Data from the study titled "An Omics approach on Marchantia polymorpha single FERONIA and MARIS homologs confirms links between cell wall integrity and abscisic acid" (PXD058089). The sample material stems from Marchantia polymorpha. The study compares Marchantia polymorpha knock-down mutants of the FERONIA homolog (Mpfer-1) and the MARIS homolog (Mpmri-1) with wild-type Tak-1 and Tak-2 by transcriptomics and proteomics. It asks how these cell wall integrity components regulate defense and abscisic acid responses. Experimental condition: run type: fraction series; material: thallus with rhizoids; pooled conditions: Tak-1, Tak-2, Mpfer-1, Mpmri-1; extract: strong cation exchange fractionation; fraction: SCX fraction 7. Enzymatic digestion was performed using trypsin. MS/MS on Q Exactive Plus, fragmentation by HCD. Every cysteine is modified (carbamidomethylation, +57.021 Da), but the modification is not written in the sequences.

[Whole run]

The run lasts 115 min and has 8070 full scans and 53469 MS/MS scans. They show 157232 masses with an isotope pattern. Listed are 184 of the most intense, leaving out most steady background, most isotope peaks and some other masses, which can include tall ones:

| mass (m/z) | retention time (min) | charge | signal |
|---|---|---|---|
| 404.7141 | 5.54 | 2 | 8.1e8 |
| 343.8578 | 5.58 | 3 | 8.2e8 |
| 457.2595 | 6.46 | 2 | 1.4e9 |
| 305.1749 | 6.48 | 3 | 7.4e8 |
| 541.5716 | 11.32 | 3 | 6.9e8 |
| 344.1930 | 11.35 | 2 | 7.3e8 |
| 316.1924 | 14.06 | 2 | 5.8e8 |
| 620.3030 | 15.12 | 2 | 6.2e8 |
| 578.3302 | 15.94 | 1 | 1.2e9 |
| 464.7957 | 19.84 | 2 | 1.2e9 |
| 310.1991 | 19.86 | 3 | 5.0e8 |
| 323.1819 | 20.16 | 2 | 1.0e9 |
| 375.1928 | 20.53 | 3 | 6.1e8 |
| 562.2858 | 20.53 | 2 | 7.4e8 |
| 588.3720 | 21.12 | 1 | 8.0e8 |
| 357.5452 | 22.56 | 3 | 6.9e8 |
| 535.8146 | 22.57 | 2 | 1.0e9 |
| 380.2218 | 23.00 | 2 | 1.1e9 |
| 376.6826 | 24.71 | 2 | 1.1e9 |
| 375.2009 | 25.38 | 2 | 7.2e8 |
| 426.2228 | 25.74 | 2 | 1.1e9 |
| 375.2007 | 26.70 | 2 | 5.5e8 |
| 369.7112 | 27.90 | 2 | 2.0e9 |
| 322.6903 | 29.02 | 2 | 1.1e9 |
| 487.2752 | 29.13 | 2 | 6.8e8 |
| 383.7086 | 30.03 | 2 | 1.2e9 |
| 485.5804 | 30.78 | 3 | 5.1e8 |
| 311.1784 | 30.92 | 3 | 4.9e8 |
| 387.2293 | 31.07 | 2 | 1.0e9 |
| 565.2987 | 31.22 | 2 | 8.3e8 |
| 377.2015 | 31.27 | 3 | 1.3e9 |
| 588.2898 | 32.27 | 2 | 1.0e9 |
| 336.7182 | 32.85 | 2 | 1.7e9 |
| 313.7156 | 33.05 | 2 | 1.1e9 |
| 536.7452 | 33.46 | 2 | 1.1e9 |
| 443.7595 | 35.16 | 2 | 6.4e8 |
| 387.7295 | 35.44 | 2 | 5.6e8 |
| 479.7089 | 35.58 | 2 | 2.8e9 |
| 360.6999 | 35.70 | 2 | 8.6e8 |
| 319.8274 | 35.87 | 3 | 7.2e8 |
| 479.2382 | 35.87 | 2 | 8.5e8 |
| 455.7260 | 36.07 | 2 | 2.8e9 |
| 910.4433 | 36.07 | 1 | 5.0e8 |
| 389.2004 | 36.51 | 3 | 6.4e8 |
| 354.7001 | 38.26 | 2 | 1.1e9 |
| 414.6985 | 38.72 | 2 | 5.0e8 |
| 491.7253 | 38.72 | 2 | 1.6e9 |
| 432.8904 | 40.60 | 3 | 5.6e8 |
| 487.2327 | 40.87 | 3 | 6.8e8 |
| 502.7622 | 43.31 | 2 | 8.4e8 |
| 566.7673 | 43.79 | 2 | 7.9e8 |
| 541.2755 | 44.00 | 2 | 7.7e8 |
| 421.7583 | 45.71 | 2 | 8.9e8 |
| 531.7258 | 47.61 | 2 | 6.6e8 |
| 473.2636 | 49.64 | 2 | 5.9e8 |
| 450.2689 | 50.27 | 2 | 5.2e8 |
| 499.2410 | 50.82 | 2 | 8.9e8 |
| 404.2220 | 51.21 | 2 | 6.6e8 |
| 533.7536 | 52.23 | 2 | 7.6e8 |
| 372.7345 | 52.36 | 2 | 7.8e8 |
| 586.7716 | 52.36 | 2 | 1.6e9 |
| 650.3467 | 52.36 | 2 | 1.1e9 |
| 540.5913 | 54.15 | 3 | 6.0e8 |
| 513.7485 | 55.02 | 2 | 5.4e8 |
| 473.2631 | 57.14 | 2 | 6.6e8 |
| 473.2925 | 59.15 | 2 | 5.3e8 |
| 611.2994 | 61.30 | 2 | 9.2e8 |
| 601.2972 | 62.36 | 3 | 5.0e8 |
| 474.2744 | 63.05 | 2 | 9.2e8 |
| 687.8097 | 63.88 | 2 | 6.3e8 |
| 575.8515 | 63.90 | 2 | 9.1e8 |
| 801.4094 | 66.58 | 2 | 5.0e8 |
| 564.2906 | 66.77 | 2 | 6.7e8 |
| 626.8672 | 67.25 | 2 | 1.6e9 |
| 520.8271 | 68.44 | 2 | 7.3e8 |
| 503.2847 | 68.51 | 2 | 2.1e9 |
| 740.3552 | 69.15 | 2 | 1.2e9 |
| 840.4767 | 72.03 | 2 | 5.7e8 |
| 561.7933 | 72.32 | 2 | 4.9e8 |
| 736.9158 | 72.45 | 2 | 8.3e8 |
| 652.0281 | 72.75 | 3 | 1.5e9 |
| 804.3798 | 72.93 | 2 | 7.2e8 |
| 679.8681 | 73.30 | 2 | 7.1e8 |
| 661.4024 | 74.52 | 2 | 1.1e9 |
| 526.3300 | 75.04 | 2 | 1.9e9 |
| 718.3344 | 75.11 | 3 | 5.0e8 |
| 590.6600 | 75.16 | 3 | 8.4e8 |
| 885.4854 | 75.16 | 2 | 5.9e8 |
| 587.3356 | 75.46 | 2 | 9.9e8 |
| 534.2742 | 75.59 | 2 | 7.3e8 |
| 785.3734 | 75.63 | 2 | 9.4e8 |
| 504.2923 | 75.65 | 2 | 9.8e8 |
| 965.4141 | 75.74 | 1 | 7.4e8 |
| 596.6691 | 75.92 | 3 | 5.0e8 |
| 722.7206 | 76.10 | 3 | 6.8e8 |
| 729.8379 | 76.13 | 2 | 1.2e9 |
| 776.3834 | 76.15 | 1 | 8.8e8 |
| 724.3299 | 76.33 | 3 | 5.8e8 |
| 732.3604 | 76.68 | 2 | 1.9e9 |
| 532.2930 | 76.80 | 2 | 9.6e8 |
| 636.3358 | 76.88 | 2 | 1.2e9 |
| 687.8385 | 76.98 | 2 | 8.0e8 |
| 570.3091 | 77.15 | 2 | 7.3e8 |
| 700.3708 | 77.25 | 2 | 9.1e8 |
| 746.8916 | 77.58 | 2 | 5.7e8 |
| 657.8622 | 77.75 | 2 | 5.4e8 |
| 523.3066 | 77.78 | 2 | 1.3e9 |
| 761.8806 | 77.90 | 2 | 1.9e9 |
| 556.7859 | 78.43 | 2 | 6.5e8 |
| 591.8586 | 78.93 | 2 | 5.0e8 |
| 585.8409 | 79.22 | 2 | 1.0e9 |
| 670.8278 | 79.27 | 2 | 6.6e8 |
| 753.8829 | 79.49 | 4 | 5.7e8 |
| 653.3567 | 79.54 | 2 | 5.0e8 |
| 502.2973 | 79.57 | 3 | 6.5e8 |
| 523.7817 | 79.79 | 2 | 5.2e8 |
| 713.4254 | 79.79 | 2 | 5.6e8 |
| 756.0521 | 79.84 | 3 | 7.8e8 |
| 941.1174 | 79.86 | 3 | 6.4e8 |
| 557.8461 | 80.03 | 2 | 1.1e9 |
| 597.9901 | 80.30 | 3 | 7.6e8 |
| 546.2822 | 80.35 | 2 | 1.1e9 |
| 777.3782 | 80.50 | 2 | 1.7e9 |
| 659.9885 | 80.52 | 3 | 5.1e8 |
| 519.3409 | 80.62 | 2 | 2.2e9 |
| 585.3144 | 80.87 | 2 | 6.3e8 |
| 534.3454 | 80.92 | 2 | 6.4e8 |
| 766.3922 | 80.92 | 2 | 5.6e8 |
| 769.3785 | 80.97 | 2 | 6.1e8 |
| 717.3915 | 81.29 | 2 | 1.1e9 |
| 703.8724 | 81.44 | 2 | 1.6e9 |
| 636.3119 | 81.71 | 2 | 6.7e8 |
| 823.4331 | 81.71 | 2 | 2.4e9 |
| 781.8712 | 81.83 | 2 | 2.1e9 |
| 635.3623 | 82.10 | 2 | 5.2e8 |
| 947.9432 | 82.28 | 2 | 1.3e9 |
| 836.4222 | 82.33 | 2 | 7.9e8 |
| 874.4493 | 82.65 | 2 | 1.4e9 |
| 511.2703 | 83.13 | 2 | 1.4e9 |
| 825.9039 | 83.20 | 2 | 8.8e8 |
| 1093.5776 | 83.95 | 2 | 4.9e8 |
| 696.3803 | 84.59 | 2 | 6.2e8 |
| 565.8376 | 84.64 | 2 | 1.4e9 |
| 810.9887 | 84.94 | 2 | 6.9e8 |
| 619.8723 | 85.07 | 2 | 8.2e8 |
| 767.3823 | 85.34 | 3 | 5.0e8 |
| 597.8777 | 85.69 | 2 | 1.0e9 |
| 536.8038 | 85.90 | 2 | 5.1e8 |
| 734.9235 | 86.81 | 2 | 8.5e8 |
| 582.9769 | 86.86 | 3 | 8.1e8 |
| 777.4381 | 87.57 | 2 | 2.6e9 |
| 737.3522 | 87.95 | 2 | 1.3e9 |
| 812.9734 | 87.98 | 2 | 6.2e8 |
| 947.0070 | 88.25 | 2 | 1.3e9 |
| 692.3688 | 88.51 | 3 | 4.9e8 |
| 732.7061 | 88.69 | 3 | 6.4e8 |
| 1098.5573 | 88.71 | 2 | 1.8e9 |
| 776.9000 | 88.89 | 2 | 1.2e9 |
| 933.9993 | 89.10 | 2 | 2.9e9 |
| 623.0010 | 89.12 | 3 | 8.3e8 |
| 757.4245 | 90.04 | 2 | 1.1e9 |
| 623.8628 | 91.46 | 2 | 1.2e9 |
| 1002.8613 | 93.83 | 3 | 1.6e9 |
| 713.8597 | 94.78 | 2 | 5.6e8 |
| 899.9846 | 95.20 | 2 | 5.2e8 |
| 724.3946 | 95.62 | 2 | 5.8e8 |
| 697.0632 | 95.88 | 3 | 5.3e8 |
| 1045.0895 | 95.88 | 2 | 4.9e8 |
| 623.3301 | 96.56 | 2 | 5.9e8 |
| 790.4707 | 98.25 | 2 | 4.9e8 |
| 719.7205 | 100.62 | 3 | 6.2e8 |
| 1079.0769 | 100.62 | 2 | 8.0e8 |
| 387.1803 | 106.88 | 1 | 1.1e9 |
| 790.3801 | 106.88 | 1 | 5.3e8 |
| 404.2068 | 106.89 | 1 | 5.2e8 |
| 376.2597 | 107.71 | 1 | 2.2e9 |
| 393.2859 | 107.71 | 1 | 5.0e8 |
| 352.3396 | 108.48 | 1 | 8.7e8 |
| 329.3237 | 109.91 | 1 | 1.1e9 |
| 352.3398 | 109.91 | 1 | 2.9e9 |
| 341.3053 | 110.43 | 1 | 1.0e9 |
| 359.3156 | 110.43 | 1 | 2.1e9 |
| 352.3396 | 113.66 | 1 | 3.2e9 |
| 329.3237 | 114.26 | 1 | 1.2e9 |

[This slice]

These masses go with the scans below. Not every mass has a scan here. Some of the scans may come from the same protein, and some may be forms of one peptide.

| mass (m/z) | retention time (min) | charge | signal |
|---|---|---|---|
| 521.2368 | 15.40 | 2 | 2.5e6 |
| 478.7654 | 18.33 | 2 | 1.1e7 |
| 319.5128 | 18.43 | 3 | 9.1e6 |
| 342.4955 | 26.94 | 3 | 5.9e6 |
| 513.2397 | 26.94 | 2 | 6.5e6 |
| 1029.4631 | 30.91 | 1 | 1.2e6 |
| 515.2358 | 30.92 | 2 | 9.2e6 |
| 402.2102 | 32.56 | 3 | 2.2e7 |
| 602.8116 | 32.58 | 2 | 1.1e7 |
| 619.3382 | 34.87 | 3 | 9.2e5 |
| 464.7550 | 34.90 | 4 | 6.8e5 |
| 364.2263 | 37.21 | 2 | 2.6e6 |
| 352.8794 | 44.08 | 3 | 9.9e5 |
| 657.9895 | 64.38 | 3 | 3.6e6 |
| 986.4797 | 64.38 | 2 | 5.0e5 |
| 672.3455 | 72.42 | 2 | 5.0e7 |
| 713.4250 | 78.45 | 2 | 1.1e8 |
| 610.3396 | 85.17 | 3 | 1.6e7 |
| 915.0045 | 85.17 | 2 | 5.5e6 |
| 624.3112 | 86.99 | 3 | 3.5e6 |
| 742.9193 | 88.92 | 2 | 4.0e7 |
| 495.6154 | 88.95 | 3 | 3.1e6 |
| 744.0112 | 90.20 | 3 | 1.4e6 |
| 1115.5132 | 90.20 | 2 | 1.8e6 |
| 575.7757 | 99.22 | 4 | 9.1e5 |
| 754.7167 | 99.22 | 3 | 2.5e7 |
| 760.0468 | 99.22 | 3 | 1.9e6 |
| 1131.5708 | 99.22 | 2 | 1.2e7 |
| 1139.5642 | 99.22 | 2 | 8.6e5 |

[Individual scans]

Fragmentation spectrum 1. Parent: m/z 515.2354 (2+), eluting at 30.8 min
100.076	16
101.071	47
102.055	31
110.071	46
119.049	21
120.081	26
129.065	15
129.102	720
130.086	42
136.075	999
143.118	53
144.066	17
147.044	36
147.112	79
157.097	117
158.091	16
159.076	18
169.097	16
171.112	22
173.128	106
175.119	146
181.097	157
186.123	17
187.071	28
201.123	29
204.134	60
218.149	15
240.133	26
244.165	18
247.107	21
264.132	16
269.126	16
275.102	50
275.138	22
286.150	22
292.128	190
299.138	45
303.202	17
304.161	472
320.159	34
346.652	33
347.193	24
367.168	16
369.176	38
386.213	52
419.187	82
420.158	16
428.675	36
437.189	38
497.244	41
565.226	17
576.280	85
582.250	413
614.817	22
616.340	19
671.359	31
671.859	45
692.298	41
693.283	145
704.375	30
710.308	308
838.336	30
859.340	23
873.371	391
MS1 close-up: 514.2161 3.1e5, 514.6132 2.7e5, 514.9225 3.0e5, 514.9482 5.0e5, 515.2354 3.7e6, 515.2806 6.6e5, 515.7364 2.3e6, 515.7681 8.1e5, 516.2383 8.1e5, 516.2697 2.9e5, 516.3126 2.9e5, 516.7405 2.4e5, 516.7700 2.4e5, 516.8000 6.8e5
Peak labels:
imm(Q) 101.071
imm(E) 102.055
a2 129.102
imm(Y) 136.075
b2 157.097
y1-NH3 158.091
y1 175.119
YQ-CO internal 264.132
y2-H2O 286.150
YQ internal 292.128
y2 304.161
b3 320.159
y5-H2O++ 346.652
y3 419.187
y6-NH3++ 428.675
y6++ 437.189
y4-NH3 565.226
y4 582.250
y5-H2O 692.298
y5-NH3 693.283
y5 710.308
y6 873.371
Proposed peptide: GVYQYDER
Estimated confidence: 0.99
Protein: Uncharacterized protein (AXG93_3217s1810, A0A176VXP9)

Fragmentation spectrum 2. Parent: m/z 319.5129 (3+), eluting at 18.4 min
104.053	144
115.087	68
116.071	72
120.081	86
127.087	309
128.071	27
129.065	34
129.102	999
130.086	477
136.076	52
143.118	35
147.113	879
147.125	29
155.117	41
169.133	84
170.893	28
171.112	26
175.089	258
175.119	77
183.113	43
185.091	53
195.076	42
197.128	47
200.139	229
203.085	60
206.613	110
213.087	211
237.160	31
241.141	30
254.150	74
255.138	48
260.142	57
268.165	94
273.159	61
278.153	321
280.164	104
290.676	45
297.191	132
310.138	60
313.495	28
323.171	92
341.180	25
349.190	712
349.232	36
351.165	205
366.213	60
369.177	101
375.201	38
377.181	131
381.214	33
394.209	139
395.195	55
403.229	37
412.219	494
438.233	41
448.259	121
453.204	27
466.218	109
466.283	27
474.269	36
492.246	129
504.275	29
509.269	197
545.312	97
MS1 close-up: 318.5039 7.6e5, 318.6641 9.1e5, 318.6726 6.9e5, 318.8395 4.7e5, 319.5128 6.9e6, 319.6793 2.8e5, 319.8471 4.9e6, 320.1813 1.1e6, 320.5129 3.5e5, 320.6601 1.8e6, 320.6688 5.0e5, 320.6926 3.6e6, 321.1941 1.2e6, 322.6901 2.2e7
Peak labels:
imm(M) 104.053
y1-H2O 129.102
y1-NH3 130.086
VA-CO internal 143.118
y1 147.113
PV-CO internal 169.133
VA internal 171.112
AM-CO internal 175.089
b2-NH3 183.113
PD-CO internal 185.091
PV internal 197.128
b2 200.139
AM internal 203.085
b4++ 206.613
PD internal 213.087
b5++ 255.138
y2-H2O 260.142
PVA internal 268.165
y5++ 273.159
y2 278.153
b3-NH3 280.164
b3 297.191
PDP internal 310.138
KPD internal 341.180
y3 349.190
b4-H2O 394.209
b4-NH3 395.195
b4 412.219
KPDP internal 438.233
y4 448.259
b5-NH3 492.246
b5 509.269
y5 545.312
Proposed peptide: AKPDPVAMK
Estimated confidence: 0.99
Protein: Uncharacterized protein (AXG93_3217s1810, A0A176VXP9)

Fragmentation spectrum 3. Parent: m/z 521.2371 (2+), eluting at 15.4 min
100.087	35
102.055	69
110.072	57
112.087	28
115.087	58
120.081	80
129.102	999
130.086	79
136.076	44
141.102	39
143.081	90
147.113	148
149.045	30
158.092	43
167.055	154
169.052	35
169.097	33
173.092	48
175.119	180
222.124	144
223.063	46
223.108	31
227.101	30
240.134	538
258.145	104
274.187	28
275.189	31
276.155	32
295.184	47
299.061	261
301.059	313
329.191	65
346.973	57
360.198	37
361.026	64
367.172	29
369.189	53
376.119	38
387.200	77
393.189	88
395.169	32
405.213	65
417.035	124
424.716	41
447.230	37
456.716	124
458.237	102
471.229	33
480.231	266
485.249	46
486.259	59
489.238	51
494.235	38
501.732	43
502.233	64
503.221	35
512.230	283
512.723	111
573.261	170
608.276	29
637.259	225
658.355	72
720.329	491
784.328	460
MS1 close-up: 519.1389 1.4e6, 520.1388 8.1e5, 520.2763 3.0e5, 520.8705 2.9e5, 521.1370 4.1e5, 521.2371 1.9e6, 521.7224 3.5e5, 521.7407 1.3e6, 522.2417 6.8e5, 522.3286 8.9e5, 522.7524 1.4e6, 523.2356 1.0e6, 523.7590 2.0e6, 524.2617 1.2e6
Peak labels:
a1 102.055
imm(R-NH3) 112.087
imm(F) 120.081
y1-NH3 158.092
y1 175.119
b2-H2O 240.134
b2 258.145
y3-CH4SO 329.191
b3-H2O 387.200
y3 393.189
b3 405.213
y7-CH4SO++ 424.716
y7++ 456.716
y4-CH4SO 458.237
prec-CH4SO++ 489.238
b4-H2O 502.233
prec-H2O++ 512.230
prec-NH3++ 512.723
y5-CH4SO 573.261
y5 637.259
y6-CH4SO 720.329
y6 784.328
Proposed peptide: EKFDEAM(+15.99)R
Estimated confidence: 0.99
Protein: Uncharacterized protein (AXG93_3217s1810, A0A176VXP9)

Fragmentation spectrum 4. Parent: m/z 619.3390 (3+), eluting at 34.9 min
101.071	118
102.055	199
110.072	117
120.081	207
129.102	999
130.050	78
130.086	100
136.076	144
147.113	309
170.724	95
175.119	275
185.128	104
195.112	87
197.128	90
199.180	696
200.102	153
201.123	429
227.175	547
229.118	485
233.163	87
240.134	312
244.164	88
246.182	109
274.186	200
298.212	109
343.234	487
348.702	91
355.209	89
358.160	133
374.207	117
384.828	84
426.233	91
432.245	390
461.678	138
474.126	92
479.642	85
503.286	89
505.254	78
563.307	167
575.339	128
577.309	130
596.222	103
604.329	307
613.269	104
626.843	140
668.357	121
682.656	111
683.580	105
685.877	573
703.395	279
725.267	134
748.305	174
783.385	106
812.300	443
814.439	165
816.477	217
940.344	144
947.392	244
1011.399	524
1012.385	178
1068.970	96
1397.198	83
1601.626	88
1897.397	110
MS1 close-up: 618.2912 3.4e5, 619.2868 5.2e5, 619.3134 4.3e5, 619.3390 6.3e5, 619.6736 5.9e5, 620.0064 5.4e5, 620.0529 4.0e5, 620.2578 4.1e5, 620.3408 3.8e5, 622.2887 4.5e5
Peak labels:
imm(E) 102.055
y1-H2O 129.102
y1-NH3 130.086
y1 147.113
a2 201.123
b2 229.118
b3 358.160
EKPA internal 426.233
y4 432.245
y5 503.286
b10++ 577.309
y6 604.329
b11++ 626.843
b12-H2O++ 668.357
y13++ 685.877
y7 703.395
b7 783.385
y15++ 814.439
y8 816.477
Proposed peptide: VEEKPAEKELVTAPSTK
Estimated confidence: 0.99
Protein: Rhodanese domain-containing protein (Mp_5g05200, A0AAF6BF53)

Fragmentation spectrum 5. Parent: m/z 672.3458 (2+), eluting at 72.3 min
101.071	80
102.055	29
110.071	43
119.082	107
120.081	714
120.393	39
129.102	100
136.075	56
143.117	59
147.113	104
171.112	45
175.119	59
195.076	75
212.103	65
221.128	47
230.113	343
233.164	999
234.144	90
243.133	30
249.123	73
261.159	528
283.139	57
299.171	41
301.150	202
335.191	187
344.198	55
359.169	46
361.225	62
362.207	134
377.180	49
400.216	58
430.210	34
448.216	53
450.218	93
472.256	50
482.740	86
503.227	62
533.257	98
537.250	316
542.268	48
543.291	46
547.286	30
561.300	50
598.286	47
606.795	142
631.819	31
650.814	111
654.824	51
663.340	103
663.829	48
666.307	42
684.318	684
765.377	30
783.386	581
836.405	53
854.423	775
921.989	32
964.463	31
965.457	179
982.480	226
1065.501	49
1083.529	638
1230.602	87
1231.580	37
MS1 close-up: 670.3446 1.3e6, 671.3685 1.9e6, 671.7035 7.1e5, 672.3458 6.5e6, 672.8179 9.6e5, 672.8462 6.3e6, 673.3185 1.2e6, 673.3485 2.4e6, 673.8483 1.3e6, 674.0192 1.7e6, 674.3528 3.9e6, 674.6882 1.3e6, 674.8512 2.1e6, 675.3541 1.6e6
Peak labels:
imm(Q) 101.071
imm(F) 120.081
y1-H2O 129.102
AV-CO internal 143.117
y1 147.113
AV internal 171.112
TQ-H2O internal 212.103
FT-CO internal 221.128
TQ internal 230.113
a2 233.164
y2 234.144
FT internal 249.123
b2 261.159
TQA-H2O internal 283.139
QAV internal 299.171
TQA internal 301.150
y3 335.191
b3-H2O 344.198
FTQ-H2O internal 359.169
b3 362.207
FTQ internal 377.180
TQAV internal 400.216
FTQA internal 448.216
y4 450.218
b4-H2O 472.256
y9-H2O++ 482.740
y5 537.250
y10++ 542.268
b5-H2O 543.291
b5 561.300
y11-H2O++ 606.795
prec-H2O++ 663.340
prec-NH3++ 663.829
y6-H2O 666.307
y6 684.318
y7-H2O 765.377
y7 783.386
y8-H2O 836.405
y8 854.423
y9-H2O 964.463
y9-NH3 965.457
y9 982.480
y10 1083.529
y11 1230.602
Proposed peptide: LFTQAVFSDTSK
Estimated confidence: 0.99
Protein: Uncharacterized protein (AXG93_3217s1810, A0A176VXP9)

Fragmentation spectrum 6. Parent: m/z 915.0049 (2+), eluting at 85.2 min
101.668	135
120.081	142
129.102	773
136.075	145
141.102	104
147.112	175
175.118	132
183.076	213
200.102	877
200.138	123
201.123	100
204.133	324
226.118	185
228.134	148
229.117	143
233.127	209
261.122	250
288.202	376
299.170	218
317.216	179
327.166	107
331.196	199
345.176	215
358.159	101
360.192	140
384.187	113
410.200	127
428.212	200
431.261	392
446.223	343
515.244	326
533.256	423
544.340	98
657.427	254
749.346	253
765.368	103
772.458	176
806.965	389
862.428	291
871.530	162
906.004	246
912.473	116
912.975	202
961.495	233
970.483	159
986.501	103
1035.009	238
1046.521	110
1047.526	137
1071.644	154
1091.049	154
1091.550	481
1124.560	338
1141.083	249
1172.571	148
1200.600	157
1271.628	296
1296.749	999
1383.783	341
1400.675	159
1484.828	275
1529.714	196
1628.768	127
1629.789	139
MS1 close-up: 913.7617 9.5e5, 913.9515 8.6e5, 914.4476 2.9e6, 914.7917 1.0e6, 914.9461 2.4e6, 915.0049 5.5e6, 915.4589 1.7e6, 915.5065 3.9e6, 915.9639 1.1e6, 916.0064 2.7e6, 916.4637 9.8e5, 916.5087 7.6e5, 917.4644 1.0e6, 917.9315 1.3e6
Peak labels:
y1-H2O 129.102
y1 147.112
y2 204.133
y3 317.216
b3-H2O 327.166
b3 345.176
b4-H2O 428.212
y4 431.261
b4 446.223
b5-H2O 515.244
b5 533.256
y5 544.340
y6 657.427
y7 772.458
y15++ 806.965
y8 871.530
prec-H2O++ 906.004
y10 1071.644
b11 1172.571
y12 1296.749
y13 1383.783
y14 1484.828
Proposed peptide: TDKTSPQSIVDLINLGK
Estimated confidence: 0.99
Protein: Uncharacterized protein (AXG93_3217s1810, A0A176VXP9)

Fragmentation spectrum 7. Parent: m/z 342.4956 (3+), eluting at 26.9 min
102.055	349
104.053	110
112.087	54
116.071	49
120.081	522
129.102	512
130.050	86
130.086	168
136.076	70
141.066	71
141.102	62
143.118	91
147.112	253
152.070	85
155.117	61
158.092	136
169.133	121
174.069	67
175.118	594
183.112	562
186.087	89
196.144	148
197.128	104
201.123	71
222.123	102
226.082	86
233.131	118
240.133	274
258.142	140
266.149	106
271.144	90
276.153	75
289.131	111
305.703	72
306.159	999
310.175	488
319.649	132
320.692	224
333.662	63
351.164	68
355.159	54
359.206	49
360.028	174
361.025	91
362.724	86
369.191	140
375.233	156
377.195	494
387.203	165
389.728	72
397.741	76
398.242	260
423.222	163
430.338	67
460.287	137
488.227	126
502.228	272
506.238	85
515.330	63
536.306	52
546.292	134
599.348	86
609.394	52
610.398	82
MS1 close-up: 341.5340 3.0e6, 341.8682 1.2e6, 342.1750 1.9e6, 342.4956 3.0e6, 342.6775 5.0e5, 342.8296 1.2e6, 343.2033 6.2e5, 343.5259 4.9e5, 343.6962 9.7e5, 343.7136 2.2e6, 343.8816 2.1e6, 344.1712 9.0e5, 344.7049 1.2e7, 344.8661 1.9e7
Compared with scan 3, the neutral mass is about 15.99 Da lighter. Recurring here: scan 3's b2 and y1. Shifted by that mass: that scan's y3 to 377.195.
Peak labels:
a1 102.055
imm(M) 104.053
imm(R-NH3) 112.087
imm(F) 120.081
y1-NH3 158.092
y1 175.118
b2-H2O 240.133
b2 258.142
y2-NH3 289.131
y2 306.159
y3 377.195
b3-H2O 387.203
y4-H2O 488.227
b4-H2O 502.228
y4 506.238
Proposed peptide: EKFDEAMR
Estimated confidence: 0.99
Protein: Uncharacterized protein (AXG93_3217s1810, A0A176VXP9)

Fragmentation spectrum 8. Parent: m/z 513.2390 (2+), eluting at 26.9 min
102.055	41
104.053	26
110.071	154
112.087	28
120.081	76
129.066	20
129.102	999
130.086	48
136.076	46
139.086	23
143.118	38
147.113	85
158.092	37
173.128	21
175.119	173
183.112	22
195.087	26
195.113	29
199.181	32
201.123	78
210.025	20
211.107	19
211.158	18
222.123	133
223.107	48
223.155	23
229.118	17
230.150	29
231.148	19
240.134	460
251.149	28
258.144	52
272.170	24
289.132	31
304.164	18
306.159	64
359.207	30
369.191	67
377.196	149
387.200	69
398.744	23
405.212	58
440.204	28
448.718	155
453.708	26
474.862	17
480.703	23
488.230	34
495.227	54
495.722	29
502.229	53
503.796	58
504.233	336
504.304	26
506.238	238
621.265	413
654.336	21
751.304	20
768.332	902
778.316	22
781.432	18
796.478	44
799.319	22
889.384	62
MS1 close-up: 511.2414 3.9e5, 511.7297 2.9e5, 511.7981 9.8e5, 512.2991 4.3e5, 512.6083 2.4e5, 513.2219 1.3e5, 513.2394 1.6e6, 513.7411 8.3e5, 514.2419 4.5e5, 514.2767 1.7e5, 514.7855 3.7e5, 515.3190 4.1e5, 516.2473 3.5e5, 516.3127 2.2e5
The same neutral mass as scan 7, at another charge and at about the same time. The peaks in common include scan 7's b2, y1, y2, y3 and y4.
Peak labels:
a1 102.055
imm(M) 104.053
imm(R-NH3) 112.087
imm(F) 120.081
y1-NH3 158.092
y1 175.119
a2 230.150
b2-H2O 240.134
b2 258.144
y2-NH3 289.132
y2 306.159
y3 377.196
b3-H2O 387.200
b3 405.212
y7-NH3++ 440.204
y7++ 448.718
y4-H2O 488.230
b4-H2O 502.229
prec-H2O++ 504.233
y4 506.238
y5 621.265
y6-NH3 751.304
y6 768.332
Proposed peptide: EKFDEAMR
Estimated confidence: 0.99
Protein: Uncharacterized protein (AXG93_3217s1810, A0A176VXP9)

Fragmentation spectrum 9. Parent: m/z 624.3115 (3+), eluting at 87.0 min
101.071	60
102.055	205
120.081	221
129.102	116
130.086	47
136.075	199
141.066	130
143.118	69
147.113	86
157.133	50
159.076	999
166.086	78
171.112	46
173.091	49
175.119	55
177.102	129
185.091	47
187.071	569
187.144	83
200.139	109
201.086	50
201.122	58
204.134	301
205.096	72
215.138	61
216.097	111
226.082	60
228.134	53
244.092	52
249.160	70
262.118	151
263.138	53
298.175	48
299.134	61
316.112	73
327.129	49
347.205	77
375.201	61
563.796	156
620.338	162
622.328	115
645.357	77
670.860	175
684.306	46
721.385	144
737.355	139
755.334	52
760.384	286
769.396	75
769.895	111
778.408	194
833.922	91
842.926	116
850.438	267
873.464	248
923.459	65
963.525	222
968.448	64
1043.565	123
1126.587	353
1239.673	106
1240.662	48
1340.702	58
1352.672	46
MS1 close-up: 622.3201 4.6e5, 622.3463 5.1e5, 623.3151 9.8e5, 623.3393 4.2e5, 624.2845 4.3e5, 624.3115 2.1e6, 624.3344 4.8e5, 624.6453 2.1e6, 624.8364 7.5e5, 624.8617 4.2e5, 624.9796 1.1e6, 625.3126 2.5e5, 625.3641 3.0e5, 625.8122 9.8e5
Peak labels:
imm(E) 102.055
imm(F) 120.081
y1-H2O 129.102
y1-NH3 130.086
imm(Y) 136.075
y1 147.113
a2 159.076
AE-CO internal 173.091
b2 187.071
TL-CO internal 187.144
AE internal 201.086
y2 204.134
TL internal 215.138
NT internal 216.097
EN-H2O internal 226.082
EN internal 244.092
b3 316.112
y9++ 563.796
y10++ 620.338
y5 622.328
y11++ 670.860
y12++ 721.385
y6 737.355
y13-H2O++ 769.396
y13-NH3++ 769.895
y13++ 778.408
y14-H2O++ 833.922
y14++ 842.926
y7 850.438
y8 963.525
y9 1126.587
y10 1239.673
Proposed peptide: DAENTTLYILDRFDGK
Estimated confidence: 0.99
Protein: Rhodanese domain-containing protein (Mp_5g05200, A0AAF6BF53)

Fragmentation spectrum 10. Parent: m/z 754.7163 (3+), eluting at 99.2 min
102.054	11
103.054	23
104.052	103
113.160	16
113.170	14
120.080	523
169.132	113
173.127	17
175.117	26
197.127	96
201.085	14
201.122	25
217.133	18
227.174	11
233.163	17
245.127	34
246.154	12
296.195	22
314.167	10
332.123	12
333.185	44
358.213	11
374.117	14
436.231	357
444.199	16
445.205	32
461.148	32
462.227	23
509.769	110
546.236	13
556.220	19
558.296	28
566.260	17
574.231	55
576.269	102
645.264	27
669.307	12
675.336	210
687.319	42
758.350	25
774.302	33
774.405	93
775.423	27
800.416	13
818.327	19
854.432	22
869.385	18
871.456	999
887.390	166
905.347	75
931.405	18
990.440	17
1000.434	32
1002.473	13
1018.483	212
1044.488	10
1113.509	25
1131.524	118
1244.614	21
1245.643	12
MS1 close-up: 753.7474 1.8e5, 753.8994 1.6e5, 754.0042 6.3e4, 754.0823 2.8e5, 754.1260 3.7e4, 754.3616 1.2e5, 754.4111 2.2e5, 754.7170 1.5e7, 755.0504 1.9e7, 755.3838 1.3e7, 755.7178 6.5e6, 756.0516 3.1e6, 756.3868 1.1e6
Peak labels:
imm(E) 102.054
imm(M) 104.052
imm(F) 120.080
PV-CO internal 169.132
a2 173.127
y1 175.117
PV internal 197.127
AE internal 201.085
b2 201.122
ML-CO internal 217.133
LL internal 227.174
ML internal 245.127
y2 246.154
PVV internal 296.195
EIA internal 314.167
AEM internal 332.123
y3 333.185
MLL internal 358.213
DEE internal 374.117
y8++ 436.231
y4-NH3 445.205
SDEE internal 461.148
y4 462.227
y9++ 509.769
a5 546.236
b5-H2O 556.220
b5 574.231
y5 576.269
b6-H2O 669.307
y6 675.336
b6 687.319
b7 758.350
y7 774.405
y8-NH3 854.432
b8-H2O 869.385
y8 871.456
b8 887.390
b10-H2O 1113.509
b10 1131.524
Proposed peptide: ISDEEIAEMLLFPVVNESAR
Estimated confidence: 0.99
Protein: Uncharacterized protein (AXG93_3217s1810, A0A176VXP9)

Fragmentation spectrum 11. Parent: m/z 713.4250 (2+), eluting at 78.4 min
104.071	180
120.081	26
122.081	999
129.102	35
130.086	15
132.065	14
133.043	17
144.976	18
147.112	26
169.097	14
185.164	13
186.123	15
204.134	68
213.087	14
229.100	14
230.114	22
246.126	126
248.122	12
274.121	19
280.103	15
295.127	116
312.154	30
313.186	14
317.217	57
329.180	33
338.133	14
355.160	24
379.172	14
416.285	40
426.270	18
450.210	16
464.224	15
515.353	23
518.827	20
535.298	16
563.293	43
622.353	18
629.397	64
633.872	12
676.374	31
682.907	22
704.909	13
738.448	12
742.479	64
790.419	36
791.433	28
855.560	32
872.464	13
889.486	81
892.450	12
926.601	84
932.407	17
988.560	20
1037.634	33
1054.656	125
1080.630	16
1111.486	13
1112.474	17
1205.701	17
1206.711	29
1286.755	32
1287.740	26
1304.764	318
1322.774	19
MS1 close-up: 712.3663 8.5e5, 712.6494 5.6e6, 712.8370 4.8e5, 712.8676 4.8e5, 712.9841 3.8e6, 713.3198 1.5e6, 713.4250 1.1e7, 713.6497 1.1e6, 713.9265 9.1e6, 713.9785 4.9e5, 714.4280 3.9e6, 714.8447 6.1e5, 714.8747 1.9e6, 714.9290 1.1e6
Peak labels: none
Proposed peptide: no confident match

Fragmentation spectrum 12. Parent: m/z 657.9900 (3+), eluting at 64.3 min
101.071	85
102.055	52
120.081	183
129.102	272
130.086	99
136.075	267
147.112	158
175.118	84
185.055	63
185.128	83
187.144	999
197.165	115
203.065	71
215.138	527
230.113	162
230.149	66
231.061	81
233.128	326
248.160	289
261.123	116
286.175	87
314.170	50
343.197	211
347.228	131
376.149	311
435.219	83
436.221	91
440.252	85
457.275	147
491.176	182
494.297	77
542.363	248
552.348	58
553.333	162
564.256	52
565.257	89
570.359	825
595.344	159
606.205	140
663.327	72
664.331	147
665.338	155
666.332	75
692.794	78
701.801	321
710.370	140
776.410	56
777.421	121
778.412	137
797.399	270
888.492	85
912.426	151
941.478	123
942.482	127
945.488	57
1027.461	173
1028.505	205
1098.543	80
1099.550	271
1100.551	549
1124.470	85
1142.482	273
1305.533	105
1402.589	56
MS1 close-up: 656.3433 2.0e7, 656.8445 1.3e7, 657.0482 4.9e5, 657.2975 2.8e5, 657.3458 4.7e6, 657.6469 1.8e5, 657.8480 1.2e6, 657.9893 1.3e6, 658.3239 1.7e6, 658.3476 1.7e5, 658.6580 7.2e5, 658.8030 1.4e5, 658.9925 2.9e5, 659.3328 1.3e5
Peak labels:
imm(Q) 101.071
imm(F) 120.081
y1-H2O 129.102
y1-NH3 130.086
imm(Y) 136.075
y1 147.112
y2-H2O 230.149
y2 248.160
TQI internal 343.197
y3 347.228
PYD internal 376.149
b4-NH3 440.252
b4 457.275
PYDD internal 491.176
y4 494.297
a5 542.363
b5-H2O 552.348
b5-NH3 553.333
b5 570.359
y5 595.344
PYDDD internal 606.205
y12-H2O++ 692.794
y12++ 701.801
y6 710.370
y7 797.399
y8 912.426
y9 1027.461
y10-H2O 1124.470
y10 1142.482
y11 1305.533
y12 1402.589
Proposed peptide: KVTQIPYDDDSDTFVTK
Estimated confidence: 0.99
Protein: Rhodanese domain-containing protein (Mp_5g05200, A0AAF6BF53)

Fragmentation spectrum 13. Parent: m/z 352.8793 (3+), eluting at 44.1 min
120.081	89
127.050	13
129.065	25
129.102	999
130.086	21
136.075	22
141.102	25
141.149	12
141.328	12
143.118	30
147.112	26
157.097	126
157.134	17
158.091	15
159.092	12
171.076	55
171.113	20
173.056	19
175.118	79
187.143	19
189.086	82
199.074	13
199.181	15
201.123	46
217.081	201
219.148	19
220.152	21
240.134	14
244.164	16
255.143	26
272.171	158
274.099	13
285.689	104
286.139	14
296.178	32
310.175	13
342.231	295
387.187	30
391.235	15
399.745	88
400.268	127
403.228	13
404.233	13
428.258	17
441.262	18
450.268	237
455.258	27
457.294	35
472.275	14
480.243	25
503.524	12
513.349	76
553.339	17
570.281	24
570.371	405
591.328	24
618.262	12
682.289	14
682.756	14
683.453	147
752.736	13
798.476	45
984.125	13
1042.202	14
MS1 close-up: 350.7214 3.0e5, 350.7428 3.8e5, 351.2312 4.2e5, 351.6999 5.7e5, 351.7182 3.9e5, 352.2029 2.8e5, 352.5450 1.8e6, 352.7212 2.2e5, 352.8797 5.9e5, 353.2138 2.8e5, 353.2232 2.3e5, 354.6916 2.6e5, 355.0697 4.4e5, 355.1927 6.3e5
Peak labels:
a2 129.102
LG-CO internal 143.118
b2 157.097
y1-NH3 158.091
LG internal 171.113
y1 175.118
TD-CO internal 189.086
VT internal 201.123
TD internal 217.081
b3-H2O 240.134
y2-NH3 255.143
y2 272.171
y5++ 285.689
DLG internal 286.139
y6++ 342.231
TDLG internal 387.187
y7-NH3++ 391.235
y7++ 399.745
y3 400.268
y8++ 450.268
y4 513.349
y5-NH3 553.339
y5 570.371
y6 683.453
y7 798.476
Proposed peptide: GVTDLGLKPR isolated at M+1
Estimated confidence: 0.99
Protein: Uncharacterized protein (AXG93_3217s1810, A0A176VXP9)

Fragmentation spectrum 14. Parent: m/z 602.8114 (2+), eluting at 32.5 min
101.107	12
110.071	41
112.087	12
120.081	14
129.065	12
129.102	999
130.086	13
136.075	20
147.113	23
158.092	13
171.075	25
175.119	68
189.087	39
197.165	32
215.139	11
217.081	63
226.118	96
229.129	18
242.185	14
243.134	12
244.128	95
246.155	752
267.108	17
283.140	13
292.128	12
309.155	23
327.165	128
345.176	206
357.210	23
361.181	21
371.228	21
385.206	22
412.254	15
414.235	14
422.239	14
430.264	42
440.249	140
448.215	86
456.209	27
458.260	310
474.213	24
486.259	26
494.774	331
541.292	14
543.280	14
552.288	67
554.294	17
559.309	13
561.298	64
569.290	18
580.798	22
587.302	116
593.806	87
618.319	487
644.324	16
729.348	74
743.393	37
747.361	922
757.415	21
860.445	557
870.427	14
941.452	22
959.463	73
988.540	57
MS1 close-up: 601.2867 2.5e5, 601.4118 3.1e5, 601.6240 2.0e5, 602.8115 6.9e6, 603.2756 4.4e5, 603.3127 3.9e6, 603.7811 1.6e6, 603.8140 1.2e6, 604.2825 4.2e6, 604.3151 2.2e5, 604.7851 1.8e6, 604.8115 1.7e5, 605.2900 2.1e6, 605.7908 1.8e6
Peak labels:
imm(K) 101.107
imm(R-NH3) 112.087
y1-NH3 158.092
y1 175.119
a2 189.087
IE-CO internal 215.139
b2 217.081
y2-NH3 229.129
KI internal 242.185
IE internal 243.134
DK internal 244.128
y2 246.155
b3-H2O 327.165
b3 345.176
DKI internal 357.210
y3 361.181
KIE internal 371.228
a4 430.264
b4-H2O 440.249
y4 448.215
b4 458.260
y9-NH3++ 486.259
y9++ 494.774
y10++ 552.288
a5 559.309
y5 561.298
b5-H2O 569.290
b5 587.302
prec-H2O++ 593.806
y6 618.319
b6 644.324
y7-H2O 729.348
y7 747.361
y8 860.445
b9-H2O 941.452
b9 959.463
y9 988.540
Proposed peptide: TDKIEGLSDAR
Estimated confidence: 0.99
Protein: Uncharacterized protein (AXG93_3217s1810, A0A176VXP9)

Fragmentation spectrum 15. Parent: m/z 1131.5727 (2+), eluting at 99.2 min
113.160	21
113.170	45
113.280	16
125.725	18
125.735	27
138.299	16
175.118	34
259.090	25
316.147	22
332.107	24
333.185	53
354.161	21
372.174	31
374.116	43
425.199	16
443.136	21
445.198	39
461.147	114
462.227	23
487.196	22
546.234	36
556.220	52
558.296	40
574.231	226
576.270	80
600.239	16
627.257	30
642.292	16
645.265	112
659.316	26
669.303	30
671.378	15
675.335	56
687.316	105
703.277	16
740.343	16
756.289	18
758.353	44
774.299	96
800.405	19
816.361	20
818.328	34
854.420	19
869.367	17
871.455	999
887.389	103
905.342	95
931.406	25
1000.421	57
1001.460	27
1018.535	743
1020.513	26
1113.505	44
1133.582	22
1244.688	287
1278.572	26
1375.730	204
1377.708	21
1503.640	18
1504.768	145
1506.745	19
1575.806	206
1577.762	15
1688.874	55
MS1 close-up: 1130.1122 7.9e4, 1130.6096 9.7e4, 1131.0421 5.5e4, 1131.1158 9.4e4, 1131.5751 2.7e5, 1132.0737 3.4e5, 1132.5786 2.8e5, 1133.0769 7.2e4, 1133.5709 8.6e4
The same neutral mass as scan 10, at another charge and at about the same time. Shared peaks include scan 10's b7, b8, y1, y3, y4, y5, y6 and y8.
Peak labels:
y1 175.118
EE internal 259.090
b3 316.147
SDE internal 332.107
y3 333.185
EEI-H2O internal 354.161
EEI internal 372.174
DEE internal 374.116
y4-NH3 445.198
SDEE internal 461.147
y4 462.227
DEEI internal 487.196
a5 546.234
b5-H2O 556.220
b5 574.231
y5 576.270
a6 659.316
b6-H2O 669.303
y6 675.335
b6 687.316
b7-H2O 740.343
b7 758.353
y8 871.455
b8 887.389
b9-H2O 1000.421
b10-H2O 1113.505
y11 1244.688
y12 1375.730
y13 1504.768
y14 1575.806
y15 1688.874
Proposed peptide: ISDEEIAEMLLFPVVNESAR
Estimated confidence: 0.99
Protein: Uncharacterized protein (AXG93_3217s1810, A0A176VXP9)

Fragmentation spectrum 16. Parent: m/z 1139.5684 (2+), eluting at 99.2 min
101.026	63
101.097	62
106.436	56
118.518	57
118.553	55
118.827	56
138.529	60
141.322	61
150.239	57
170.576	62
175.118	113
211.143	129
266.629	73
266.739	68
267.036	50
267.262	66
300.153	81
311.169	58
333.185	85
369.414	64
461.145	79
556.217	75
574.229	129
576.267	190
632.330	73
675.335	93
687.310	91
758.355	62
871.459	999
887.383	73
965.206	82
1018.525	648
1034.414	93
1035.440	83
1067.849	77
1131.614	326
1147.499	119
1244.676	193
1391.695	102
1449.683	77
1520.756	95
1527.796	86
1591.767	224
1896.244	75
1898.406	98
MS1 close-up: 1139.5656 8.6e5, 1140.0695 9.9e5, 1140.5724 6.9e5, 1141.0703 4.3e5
Relative to scan 15, the neutral mass is about 15.99 Da heavier. Shared peaks include scan 15's b7, b8, y1, y3, y5, y6, y8 and y11. Moved by the same mass: that scan's y12 to 1391.695, y13 to 1520.756, y14 to 1591.767.
Peak labels:
y1 175.118
y3 333.185
SDEE internal 461.145
b5-H2O 556.217
b5 574.229
y5 576.267
y6 675.335
b6 687.310
b7 758.355
y8 871.459
b8 887.383
y9 1018.525
b9 1034.414
y10 1131.614
b10 1147.499
y11 1244.676
y12 1391.695
y13 1520.756
y14-CH4SO 1527.796
y14 1591.767
Proposed peptide: ISDEEIAEM(+15.99)LLFPVVNESAR
Estimated confidence: 0.99
Protein: Uncharacterized protein (AXG93_3217s1810, A0A176VXP9)

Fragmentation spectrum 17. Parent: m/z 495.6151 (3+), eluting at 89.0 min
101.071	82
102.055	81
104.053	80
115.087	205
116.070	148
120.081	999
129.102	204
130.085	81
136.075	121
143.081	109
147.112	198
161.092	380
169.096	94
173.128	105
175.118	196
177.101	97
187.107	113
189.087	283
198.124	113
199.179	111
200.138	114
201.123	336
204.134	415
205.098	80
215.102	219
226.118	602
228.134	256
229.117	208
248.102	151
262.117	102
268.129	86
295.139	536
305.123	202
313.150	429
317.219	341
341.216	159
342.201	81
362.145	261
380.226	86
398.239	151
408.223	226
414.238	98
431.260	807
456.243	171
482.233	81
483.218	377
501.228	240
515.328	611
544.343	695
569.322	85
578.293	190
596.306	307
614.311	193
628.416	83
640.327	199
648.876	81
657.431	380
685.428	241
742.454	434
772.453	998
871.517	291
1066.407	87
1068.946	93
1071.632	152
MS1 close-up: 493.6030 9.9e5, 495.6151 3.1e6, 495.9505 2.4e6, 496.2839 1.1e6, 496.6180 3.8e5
Compared with scan 6, the neutral mass is about 344.17 Da lighter. Shared peaks include that scan's y2, y3, y4, y5, y6, y7, y8 and y10. Shifted by that mass: scan 6's b5 to 189.087 (b2 here).
Peak labels:
imm(Q) 101.071
y1-H2O 129.102
y1-NH3 130.085
y1 147.112
a2 161.092
SI-CO internal 173.128
y2-NH3 187.107
b2 189.087
PQ-CO internal 198.124
IN-CO internal 200.138
SI internal 201.123
y2 204.134
VD internal 215.102
PQ internal 226.118
IN internal 228.134
DL internal 229.117
b3-H2O 268.129
SPQ-H2O internal 295.139
SPQ internal 313.150
y3 317.219
LIN internal 341.216
DLI internal 342.201
INLG internal 398.239
y4-NH3 414.238
y4 431.260
DLIN internal 456.243
b5-H2O 483.218
b5 501.228
y5 544.343
b6-H2O 596.306
b6 614.311
PQSIVD internal 640.327
y12++ 648.876
y6 657.431
y7 772.453
y8 871.517
y10 1071.632
Proposed peptide: TSPQSIVDLINLGK
Estimated confidence: 0.99
Protein: Uncharacterized protein (AXG93_3217s1810, A0A176VXP9)

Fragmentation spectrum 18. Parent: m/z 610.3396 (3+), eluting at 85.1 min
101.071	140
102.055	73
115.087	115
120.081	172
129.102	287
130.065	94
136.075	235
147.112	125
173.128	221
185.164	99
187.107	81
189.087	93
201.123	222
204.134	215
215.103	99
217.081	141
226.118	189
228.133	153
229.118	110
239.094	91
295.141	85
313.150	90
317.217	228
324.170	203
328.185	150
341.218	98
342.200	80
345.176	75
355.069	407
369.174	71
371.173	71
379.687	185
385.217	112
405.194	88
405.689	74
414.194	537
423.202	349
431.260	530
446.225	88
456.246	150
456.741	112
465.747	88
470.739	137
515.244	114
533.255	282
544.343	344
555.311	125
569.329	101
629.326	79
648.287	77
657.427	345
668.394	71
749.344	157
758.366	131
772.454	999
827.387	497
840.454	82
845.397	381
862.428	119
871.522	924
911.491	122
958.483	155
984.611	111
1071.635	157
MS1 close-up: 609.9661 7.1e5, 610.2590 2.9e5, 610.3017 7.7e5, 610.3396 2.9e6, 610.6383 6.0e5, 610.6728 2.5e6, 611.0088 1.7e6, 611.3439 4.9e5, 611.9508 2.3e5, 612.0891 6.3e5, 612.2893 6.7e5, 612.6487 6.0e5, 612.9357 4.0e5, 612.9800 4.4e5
Same neutral mass as scan 6, at another charge and at about the same time. Recurring here: that scan's y2, y3, y4, y5, y6, y7, y8 and y10.
Peak labels:
imm(Q) 101.071
y1-H2O 129.102
y1 147.112
SI-CO internal 173.128
y2-NH3 187.107
a2 189.087
SI internal 201.123
y2 204.134
b4-NH3++ 215.103
b2 217.081
PQ internal 226.118
IN internal 228.133
DL internal 229.118
SPQ-H2O internal 295.141
SPQ internal 313.150
y3 317.217
IVD internal 328.185
LIN internal 341.218
DLI internal 342.200
b3 345.176
b7-NH3++ 371.173
b7++ 379.687
b8-H2O++ 414.194
b8++ 423.202
y4 431.260
b4 446.225
DLIN internal 456.246
b9-H2O++ 470.739
b5-H2O 515.244
b5 533.255
y5 544.343
y6 657.427
b7 758.366
y7 772.454
b8-H2O 827.387
b8 845.397
y8 871.522
b9 958.483
y9 984.611
y10 1071.635
Proposed peptide: TDKTSPQSIVDLINLGK
Estimated confidence: 0.99
Protein: Uncharacterized protein (AXG93_3217s1810, A0A176VXP9)

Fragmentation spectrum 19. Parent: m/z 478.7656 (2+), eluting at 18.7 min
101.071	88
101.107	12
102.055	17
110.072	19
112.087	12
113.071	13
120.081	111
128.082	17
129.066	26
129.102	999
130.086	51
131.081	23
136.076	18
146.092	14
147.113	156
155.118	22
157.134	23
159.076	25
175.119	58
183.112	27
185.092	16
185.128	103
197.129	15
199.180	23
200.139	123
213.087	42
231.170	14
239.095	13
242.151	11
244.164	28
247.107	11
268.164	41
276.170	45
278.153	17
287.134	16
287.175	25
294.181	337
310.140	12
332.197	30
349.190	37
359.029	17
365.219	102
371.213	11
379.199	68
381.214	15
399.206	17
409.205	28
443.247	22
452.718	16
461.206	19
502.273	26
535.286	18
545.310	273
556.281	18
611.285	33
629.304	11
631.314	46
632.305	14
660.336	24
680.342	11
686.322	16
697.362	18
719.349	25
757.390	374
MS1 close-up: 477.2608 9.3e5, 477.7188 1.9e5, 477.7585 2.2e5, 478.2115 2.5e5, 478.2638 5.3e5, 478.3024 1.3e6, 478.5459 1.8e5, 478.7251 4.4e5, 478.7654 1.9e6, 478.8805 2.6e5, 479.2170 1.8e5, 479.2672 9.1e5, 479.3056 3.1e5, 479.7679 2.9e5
The same neutral mass as scan 2, at another charge and at about the same time. Shared peaks include that scan's b2, y1, y2, y3 and y5.
Peak labels:
imm(K) 101.107
y1-H2O 129.102
y1-NH3 130.086
y1 147.113
b2-NH3 183.112
b2 200.139
PVA internal 268.164
y2 278.153
PDP internal 310.140
y3 349.190
y7++ 379.199
PVAM internal 399.206
PDPV internal 409.205
y8++ 443.247
y5 545.310
PDPVAM internal 611.285
y6 660.336
y7 757.390
Proposed peptide: AKPDPVAMK
Estimated confidence: 0.99
Protein: Uncharacterized protein (AXG93_3217s1810, A0A176VXP9)

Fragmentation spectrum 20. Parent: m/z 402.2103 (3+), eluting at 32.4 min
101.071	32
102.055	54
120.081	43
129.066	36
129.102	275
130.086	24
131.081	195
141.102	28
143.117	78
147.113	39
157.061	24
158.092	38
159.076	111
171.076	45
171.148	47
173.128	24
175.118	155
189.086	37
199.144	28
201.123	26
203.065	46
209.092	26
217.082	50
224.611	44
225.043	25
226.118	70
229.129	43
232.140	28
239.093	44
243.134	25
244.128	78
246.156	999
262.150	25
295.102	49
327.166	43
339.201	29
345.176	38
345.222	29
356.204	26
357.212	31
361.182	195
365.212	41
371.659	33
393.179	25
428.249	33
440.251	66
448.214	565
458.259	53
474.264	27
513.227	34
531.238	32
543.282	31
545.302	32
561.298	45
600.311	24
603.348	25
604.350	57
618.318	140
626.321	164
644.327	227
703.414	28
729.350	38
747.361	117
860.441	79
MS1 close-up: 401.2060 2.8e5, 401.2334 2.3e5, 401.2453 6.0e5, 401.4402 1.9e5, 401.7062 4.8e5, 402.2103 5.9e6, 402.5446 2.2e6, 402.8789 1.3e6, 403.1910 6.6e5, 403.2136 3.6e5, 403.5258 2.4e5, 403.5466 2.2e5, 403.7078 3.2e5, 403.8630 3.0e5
The same neutral mass as scan 14, in a different charge state and at about the same time. The peaks in common include scan 14's y1, y2, y3, y4, y5, y6, y7 and y8.
Peak labels:
imm(E) 102.055
y1-NH3 158.092
LS-CO internal 173.128
y1 175.118
a2 189.086
LS internal 201.123
SD internal 203.065
b2 217.082
y4++ 224.611
y2-NH3 229.129
IE internal 243.134
DK internal 244.128
y2 246.156
b3-H2O 327.166
b3 345.176
DKI internal 357.212
y3 361.182
KIEG internal 428.249
b4-H2O 440.251
y4 448.214
b4 458.259
y5-H2O 543.282
y5 561.298
y6-H2O 600.311
y6 618.318
b6 644.327
y7-H2O 729.350
y7 747.361
y8 860.441
Proposed peptide: TDKIEGLSDAR
Estimated confidence: 0.99
Protein: Uncharacterized protein (AXG93_3217s1810, A0A176VXP9)

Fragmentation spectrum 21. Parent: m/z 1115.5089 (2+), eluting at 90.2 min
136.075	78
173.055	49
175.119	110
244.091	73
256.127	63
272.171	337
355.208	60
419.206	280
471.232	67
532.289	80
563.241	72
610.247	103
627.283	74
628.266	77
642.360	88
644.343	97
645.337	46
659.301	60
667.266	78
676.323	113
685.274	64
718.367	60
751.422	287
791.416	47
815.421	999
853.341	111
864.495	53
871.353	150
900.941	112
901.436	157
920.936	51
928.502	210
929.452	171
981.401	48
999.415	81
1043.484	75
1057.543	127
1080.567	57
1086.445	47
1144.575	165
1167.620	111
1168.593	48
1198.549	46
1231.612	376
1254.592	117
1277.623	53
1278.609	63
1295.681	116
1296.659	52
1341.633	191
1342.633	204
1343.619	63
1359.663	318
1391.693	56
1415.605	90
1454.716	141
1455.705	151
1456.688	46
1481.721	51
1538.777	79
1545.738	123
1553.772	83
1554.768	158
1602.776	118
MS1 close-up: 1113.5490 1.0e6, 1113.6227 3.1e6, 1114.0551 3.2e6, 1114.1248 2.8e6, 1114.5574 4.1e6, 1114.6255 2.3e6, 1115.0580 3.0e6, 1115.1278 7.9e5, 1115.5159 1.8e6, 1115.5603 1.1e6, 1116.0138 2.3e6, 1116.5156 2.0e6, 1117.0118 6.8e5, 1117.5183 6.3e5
Peak labels:
b2 173.055
y1 175.119
b3 244.091
GPT internal 256.127
y2 272.171
y3-CH4SO 355.208
y3 419.206
y4 532.289
b7-H2O 610.247
b8-H2O 667.266
b8 685.274
y5 718.367
y6-CH4SO 751.422
y6 815.421
b9-H2O 853.341
b9 871.353
y15++ 900.941
y15++ 13C 901.436
y16-NH3++ 920.936
y7 928.502
y16++ 929.452
b10-H2O 981.401
b10 999.415
y8 1057.543
b11 1086.445
y9 1144.575
y10 1231.612
y11-NH3 1342.633
y11 1359.663
b14 1415.605
y13-CH4SO 1538.777
y12 1545.738
y13 1602.776
Proposed peptide: DGAEGPTGWQSSELPWLM(+15.99)PR
Estimated confidence: 0.90
Protein: Rhodanese domain-containing protein (Mp_5g05200, A0AAF6BF53)

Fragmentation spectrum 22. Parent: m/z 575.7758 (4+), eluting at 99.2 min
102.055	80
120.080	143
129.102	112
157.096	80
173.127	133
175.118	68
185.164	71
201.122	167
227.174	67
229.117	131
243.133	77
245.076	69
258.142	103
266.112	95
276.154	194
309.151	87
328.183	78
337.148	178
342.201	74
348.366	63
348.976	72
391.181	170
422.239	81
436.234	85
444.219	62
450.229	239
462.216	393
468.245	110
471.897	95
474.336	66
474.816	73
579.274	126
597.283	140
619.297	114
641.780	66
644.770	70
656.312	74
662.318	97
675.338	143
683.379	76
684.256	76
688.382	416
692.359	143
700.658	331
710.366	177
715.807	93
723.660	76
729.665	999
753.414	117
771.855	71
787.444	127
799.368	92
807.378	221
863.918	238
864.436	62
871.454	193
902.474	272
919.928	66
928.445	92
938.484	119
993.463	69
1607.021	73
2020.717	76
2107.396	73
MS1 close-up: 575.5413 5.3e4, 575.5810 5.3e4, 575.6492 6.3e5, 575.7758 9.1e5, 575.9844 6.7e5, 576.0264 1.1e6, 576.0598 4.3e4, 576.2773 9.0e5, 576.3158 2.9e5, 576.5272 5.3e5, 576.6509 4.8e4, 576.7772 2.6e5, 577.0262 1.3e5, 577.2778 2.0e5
Peak labels:
imm(E) 102.055
imm(F) 120.080
a2 173.127
y1 175.118
b2 201.122
y8++ 436.234
y4-H2O 444.219
y6 675.338
y12++ 688.382
y13++ 771.855
y14++ 807.378
y15++ 863.918
y8 871.454
y16-NH3++ 919.928
y16++ 928.445
Proposed peptide: ISDEEIAEMLLFPVVNESAR, carrying a calcium ion in place of two protons (+37.947 Da) at an undetermined site
Estimated confidence: 0.40
Protein: Uncharacterized protein (AXG93_3217s1810, A0A176VXP9), if the peptide is right

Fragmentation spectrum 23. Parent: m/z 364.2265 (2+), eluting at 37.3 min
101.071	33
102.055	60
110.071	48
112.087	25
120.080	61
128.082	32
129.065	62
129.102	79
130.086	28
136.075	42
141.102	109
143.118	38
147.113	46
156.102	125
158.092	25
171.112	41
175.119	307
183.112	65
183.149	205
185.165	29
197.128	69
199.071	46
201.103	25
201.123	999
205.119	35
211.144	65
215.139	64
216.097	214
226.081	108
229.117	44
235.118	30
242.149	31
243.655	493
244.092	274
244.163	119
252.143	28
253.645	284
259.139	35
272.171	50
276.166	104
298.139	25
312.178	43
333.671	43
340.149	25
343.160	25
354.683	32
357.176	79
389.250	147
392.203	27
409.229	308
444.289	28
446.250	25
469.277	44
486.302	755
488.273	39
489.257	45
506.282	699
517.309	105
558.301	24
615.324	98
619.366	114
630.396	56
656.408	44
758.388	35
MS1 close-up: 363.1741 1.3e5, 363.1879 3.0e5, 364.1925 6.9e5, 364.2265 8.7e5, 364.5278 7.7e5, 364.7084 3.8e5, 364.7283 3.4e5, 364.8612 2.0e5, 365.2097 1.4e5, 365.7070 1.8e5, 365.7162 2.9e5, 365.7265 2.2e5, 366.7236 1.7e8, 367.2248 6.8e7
Peak labels:
a2 101.071
imm(R-NH3) 112.087
b2 129.065
y1-NH3 158.092
y1 175.119
b3 242.149
y4++ 243.655
y2-NH3 259.139
y2 276.166
y3 389.250
y4-NH3 469.277
y4 486.302
y6 656.408
Proposed peptide: AGLPITR
Estimated confidence: 0.99
Protein: Uncharacterized protein (AXG93_4605s1070, A0A176WP24)
Probably co-isolated: DINELPPHR (3+, m/z 364.19): b2 229.117, y2 312.178, b3 343.160, y3 409.229, y4 506.282, y5 619.366

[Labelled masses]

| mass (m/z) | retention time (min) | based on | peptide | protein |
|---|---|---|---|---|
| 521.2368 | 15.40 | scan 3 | EKFDEAM(+15.99)R | Uncharacterized protein (A0A176VXP9) |
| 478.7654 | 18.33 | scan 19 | AKPDPVAMK | Uncharacterized protein (A0A176VXP9) |
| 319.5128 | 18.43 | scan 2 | AKPDPVAMK | Uncharacterized protein (A0A176VXP9) |
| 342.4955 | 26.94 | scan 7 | EKFDEAMR | Uncharacterized protein (A0A176VXP9) |
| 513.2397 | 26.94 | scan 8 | EKFDEAMR | Uncharacterized protein (A0A176VXP9) |
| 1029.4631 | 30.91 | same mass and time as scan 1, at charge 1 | GVYQYDER | Uncharacterized protein (A0A176VXP9) |
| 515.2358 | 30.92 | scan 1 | GVYQYDER | Uncharacterized protein (A0A176VXP9) |
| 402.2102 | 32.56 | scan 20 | TDKIEGLSDAR | Uncharacterized protein (A0A176VXP9) |
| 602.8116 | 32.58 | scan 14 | TDKIEGLSDAR | Uncharacterized protein (A0A176VXP9) |
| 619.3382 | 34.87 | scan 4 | VEEKPAEKELVTAPSTK | Rhodanese domain-containing protein (A0AAF6BF53) |
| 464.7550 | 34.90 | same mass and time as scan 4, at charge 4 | VEEKPAEKELVTAPSTK | Rhodanese domain-containing protein (A0AAF6BF53) |
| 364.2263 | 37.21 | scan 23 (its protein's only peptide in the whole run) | AGLPITR | Uncharacterized protein (A0A176WP24) (rests on one peptide) |
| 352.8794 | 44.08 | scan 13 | GVTDLGLKPR isolated at M+1 | Uncharacterized protein (A0A176VXP9) |
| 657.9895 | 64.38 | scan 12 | KVTQIPYDDDSDTFVTK | Rhodanese domain-containing protein (A0AAF6BF53) |
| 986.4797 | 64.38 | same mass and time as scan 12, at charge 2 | KVTQIPYDDDSDTFVTK | Rhodanese domain-containing protein (A0AAF6BF53) |
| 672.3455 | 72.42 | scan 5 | LFTQAVFSDTSK | Uncharacterized protein (A0A176VXP9) |
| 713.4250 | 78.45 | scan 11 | unassigned | - |
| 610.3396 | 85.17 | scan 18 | TDKTSPQSIVDLINLGK | Uncharacterized protein (A0A176VXP9) |
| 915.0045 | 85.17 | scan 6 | TDKTSPQSIVDLINLGK | Uncharacterized protein (A0A176VXP9) |
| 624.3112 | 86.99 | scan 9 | DAENTTLYILDRFDGK | Rhodanese domain-containing protein (A0AAF6BF53) |
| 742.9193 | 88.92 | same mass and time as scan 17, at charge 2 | TSPQSIVDLINLGK | Uncharacterized protein (A0A176VXP9) |
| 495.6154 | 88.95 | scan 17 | TSPQSIVDLINLGK | Uncharacterized protein (A0A176VXP9) |
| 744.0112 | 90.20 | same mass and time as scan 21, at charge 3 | DGAEGPTGWQSSELPWLM(+15.99)PR | Rhodanese domain-containing protein (A0AAF6BF53) |
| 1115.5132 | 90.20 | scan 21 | DGAEGPTGWQSSELPWLM(+15.99)PR | Rhodanese domain-containing protein (A0AAF6BF53) |
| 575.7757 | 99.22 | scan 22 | ISDEEIAEMLLFPVVNESAR with a calcium ion in place of two protons (+37.947 Da) (unlocalised) (only a guess) | Uncharacterized protein (A0A176VXP9), if the peptide is right |
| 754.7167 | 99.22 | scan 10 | ISDEEIAEMLLFPVVNESAR | Uncharacterized protein (A0A176VXP9) |
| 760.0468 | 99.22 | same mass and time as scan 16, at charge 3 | ISDEEIAEM(+15.99)LLFPVVNESAR | Uncharacterized protein (A0A176VXP9) |
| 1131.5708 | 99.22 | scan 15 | ISDEEIAEMLLFPVVNESAR | Uncharacterized protein (A0A176VXP9) |
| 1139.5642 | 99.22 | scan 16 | ISDEEIAEM(+15.99)LLFPVVNESAR | Uncharacterized protein (A0A176VXP9) |

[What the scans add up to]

- Scans 1, 2, 3, 5, 6, 7, 8, 10, 13, 14, 15, 16, 17, 18, 19 and 20: 9 peptides of Uncharacterized protein (AXG93_3217s1810, A0A176VXP9). These scans cover residues 37-44, 213-223, 268-279, 296-305, 460-476, 579-586, 589-597 and 617-636 of its 817 residues. Scan 22 may belong here too.
- Scans 4, 9, 12 and 21: 4 peptides of Rhodanese domain-containing protein (Mp_5g05200, A0AAF6BF53). These scans cover residues 211-227, 234-249, 270-289 and 488-504 of its 533 residues.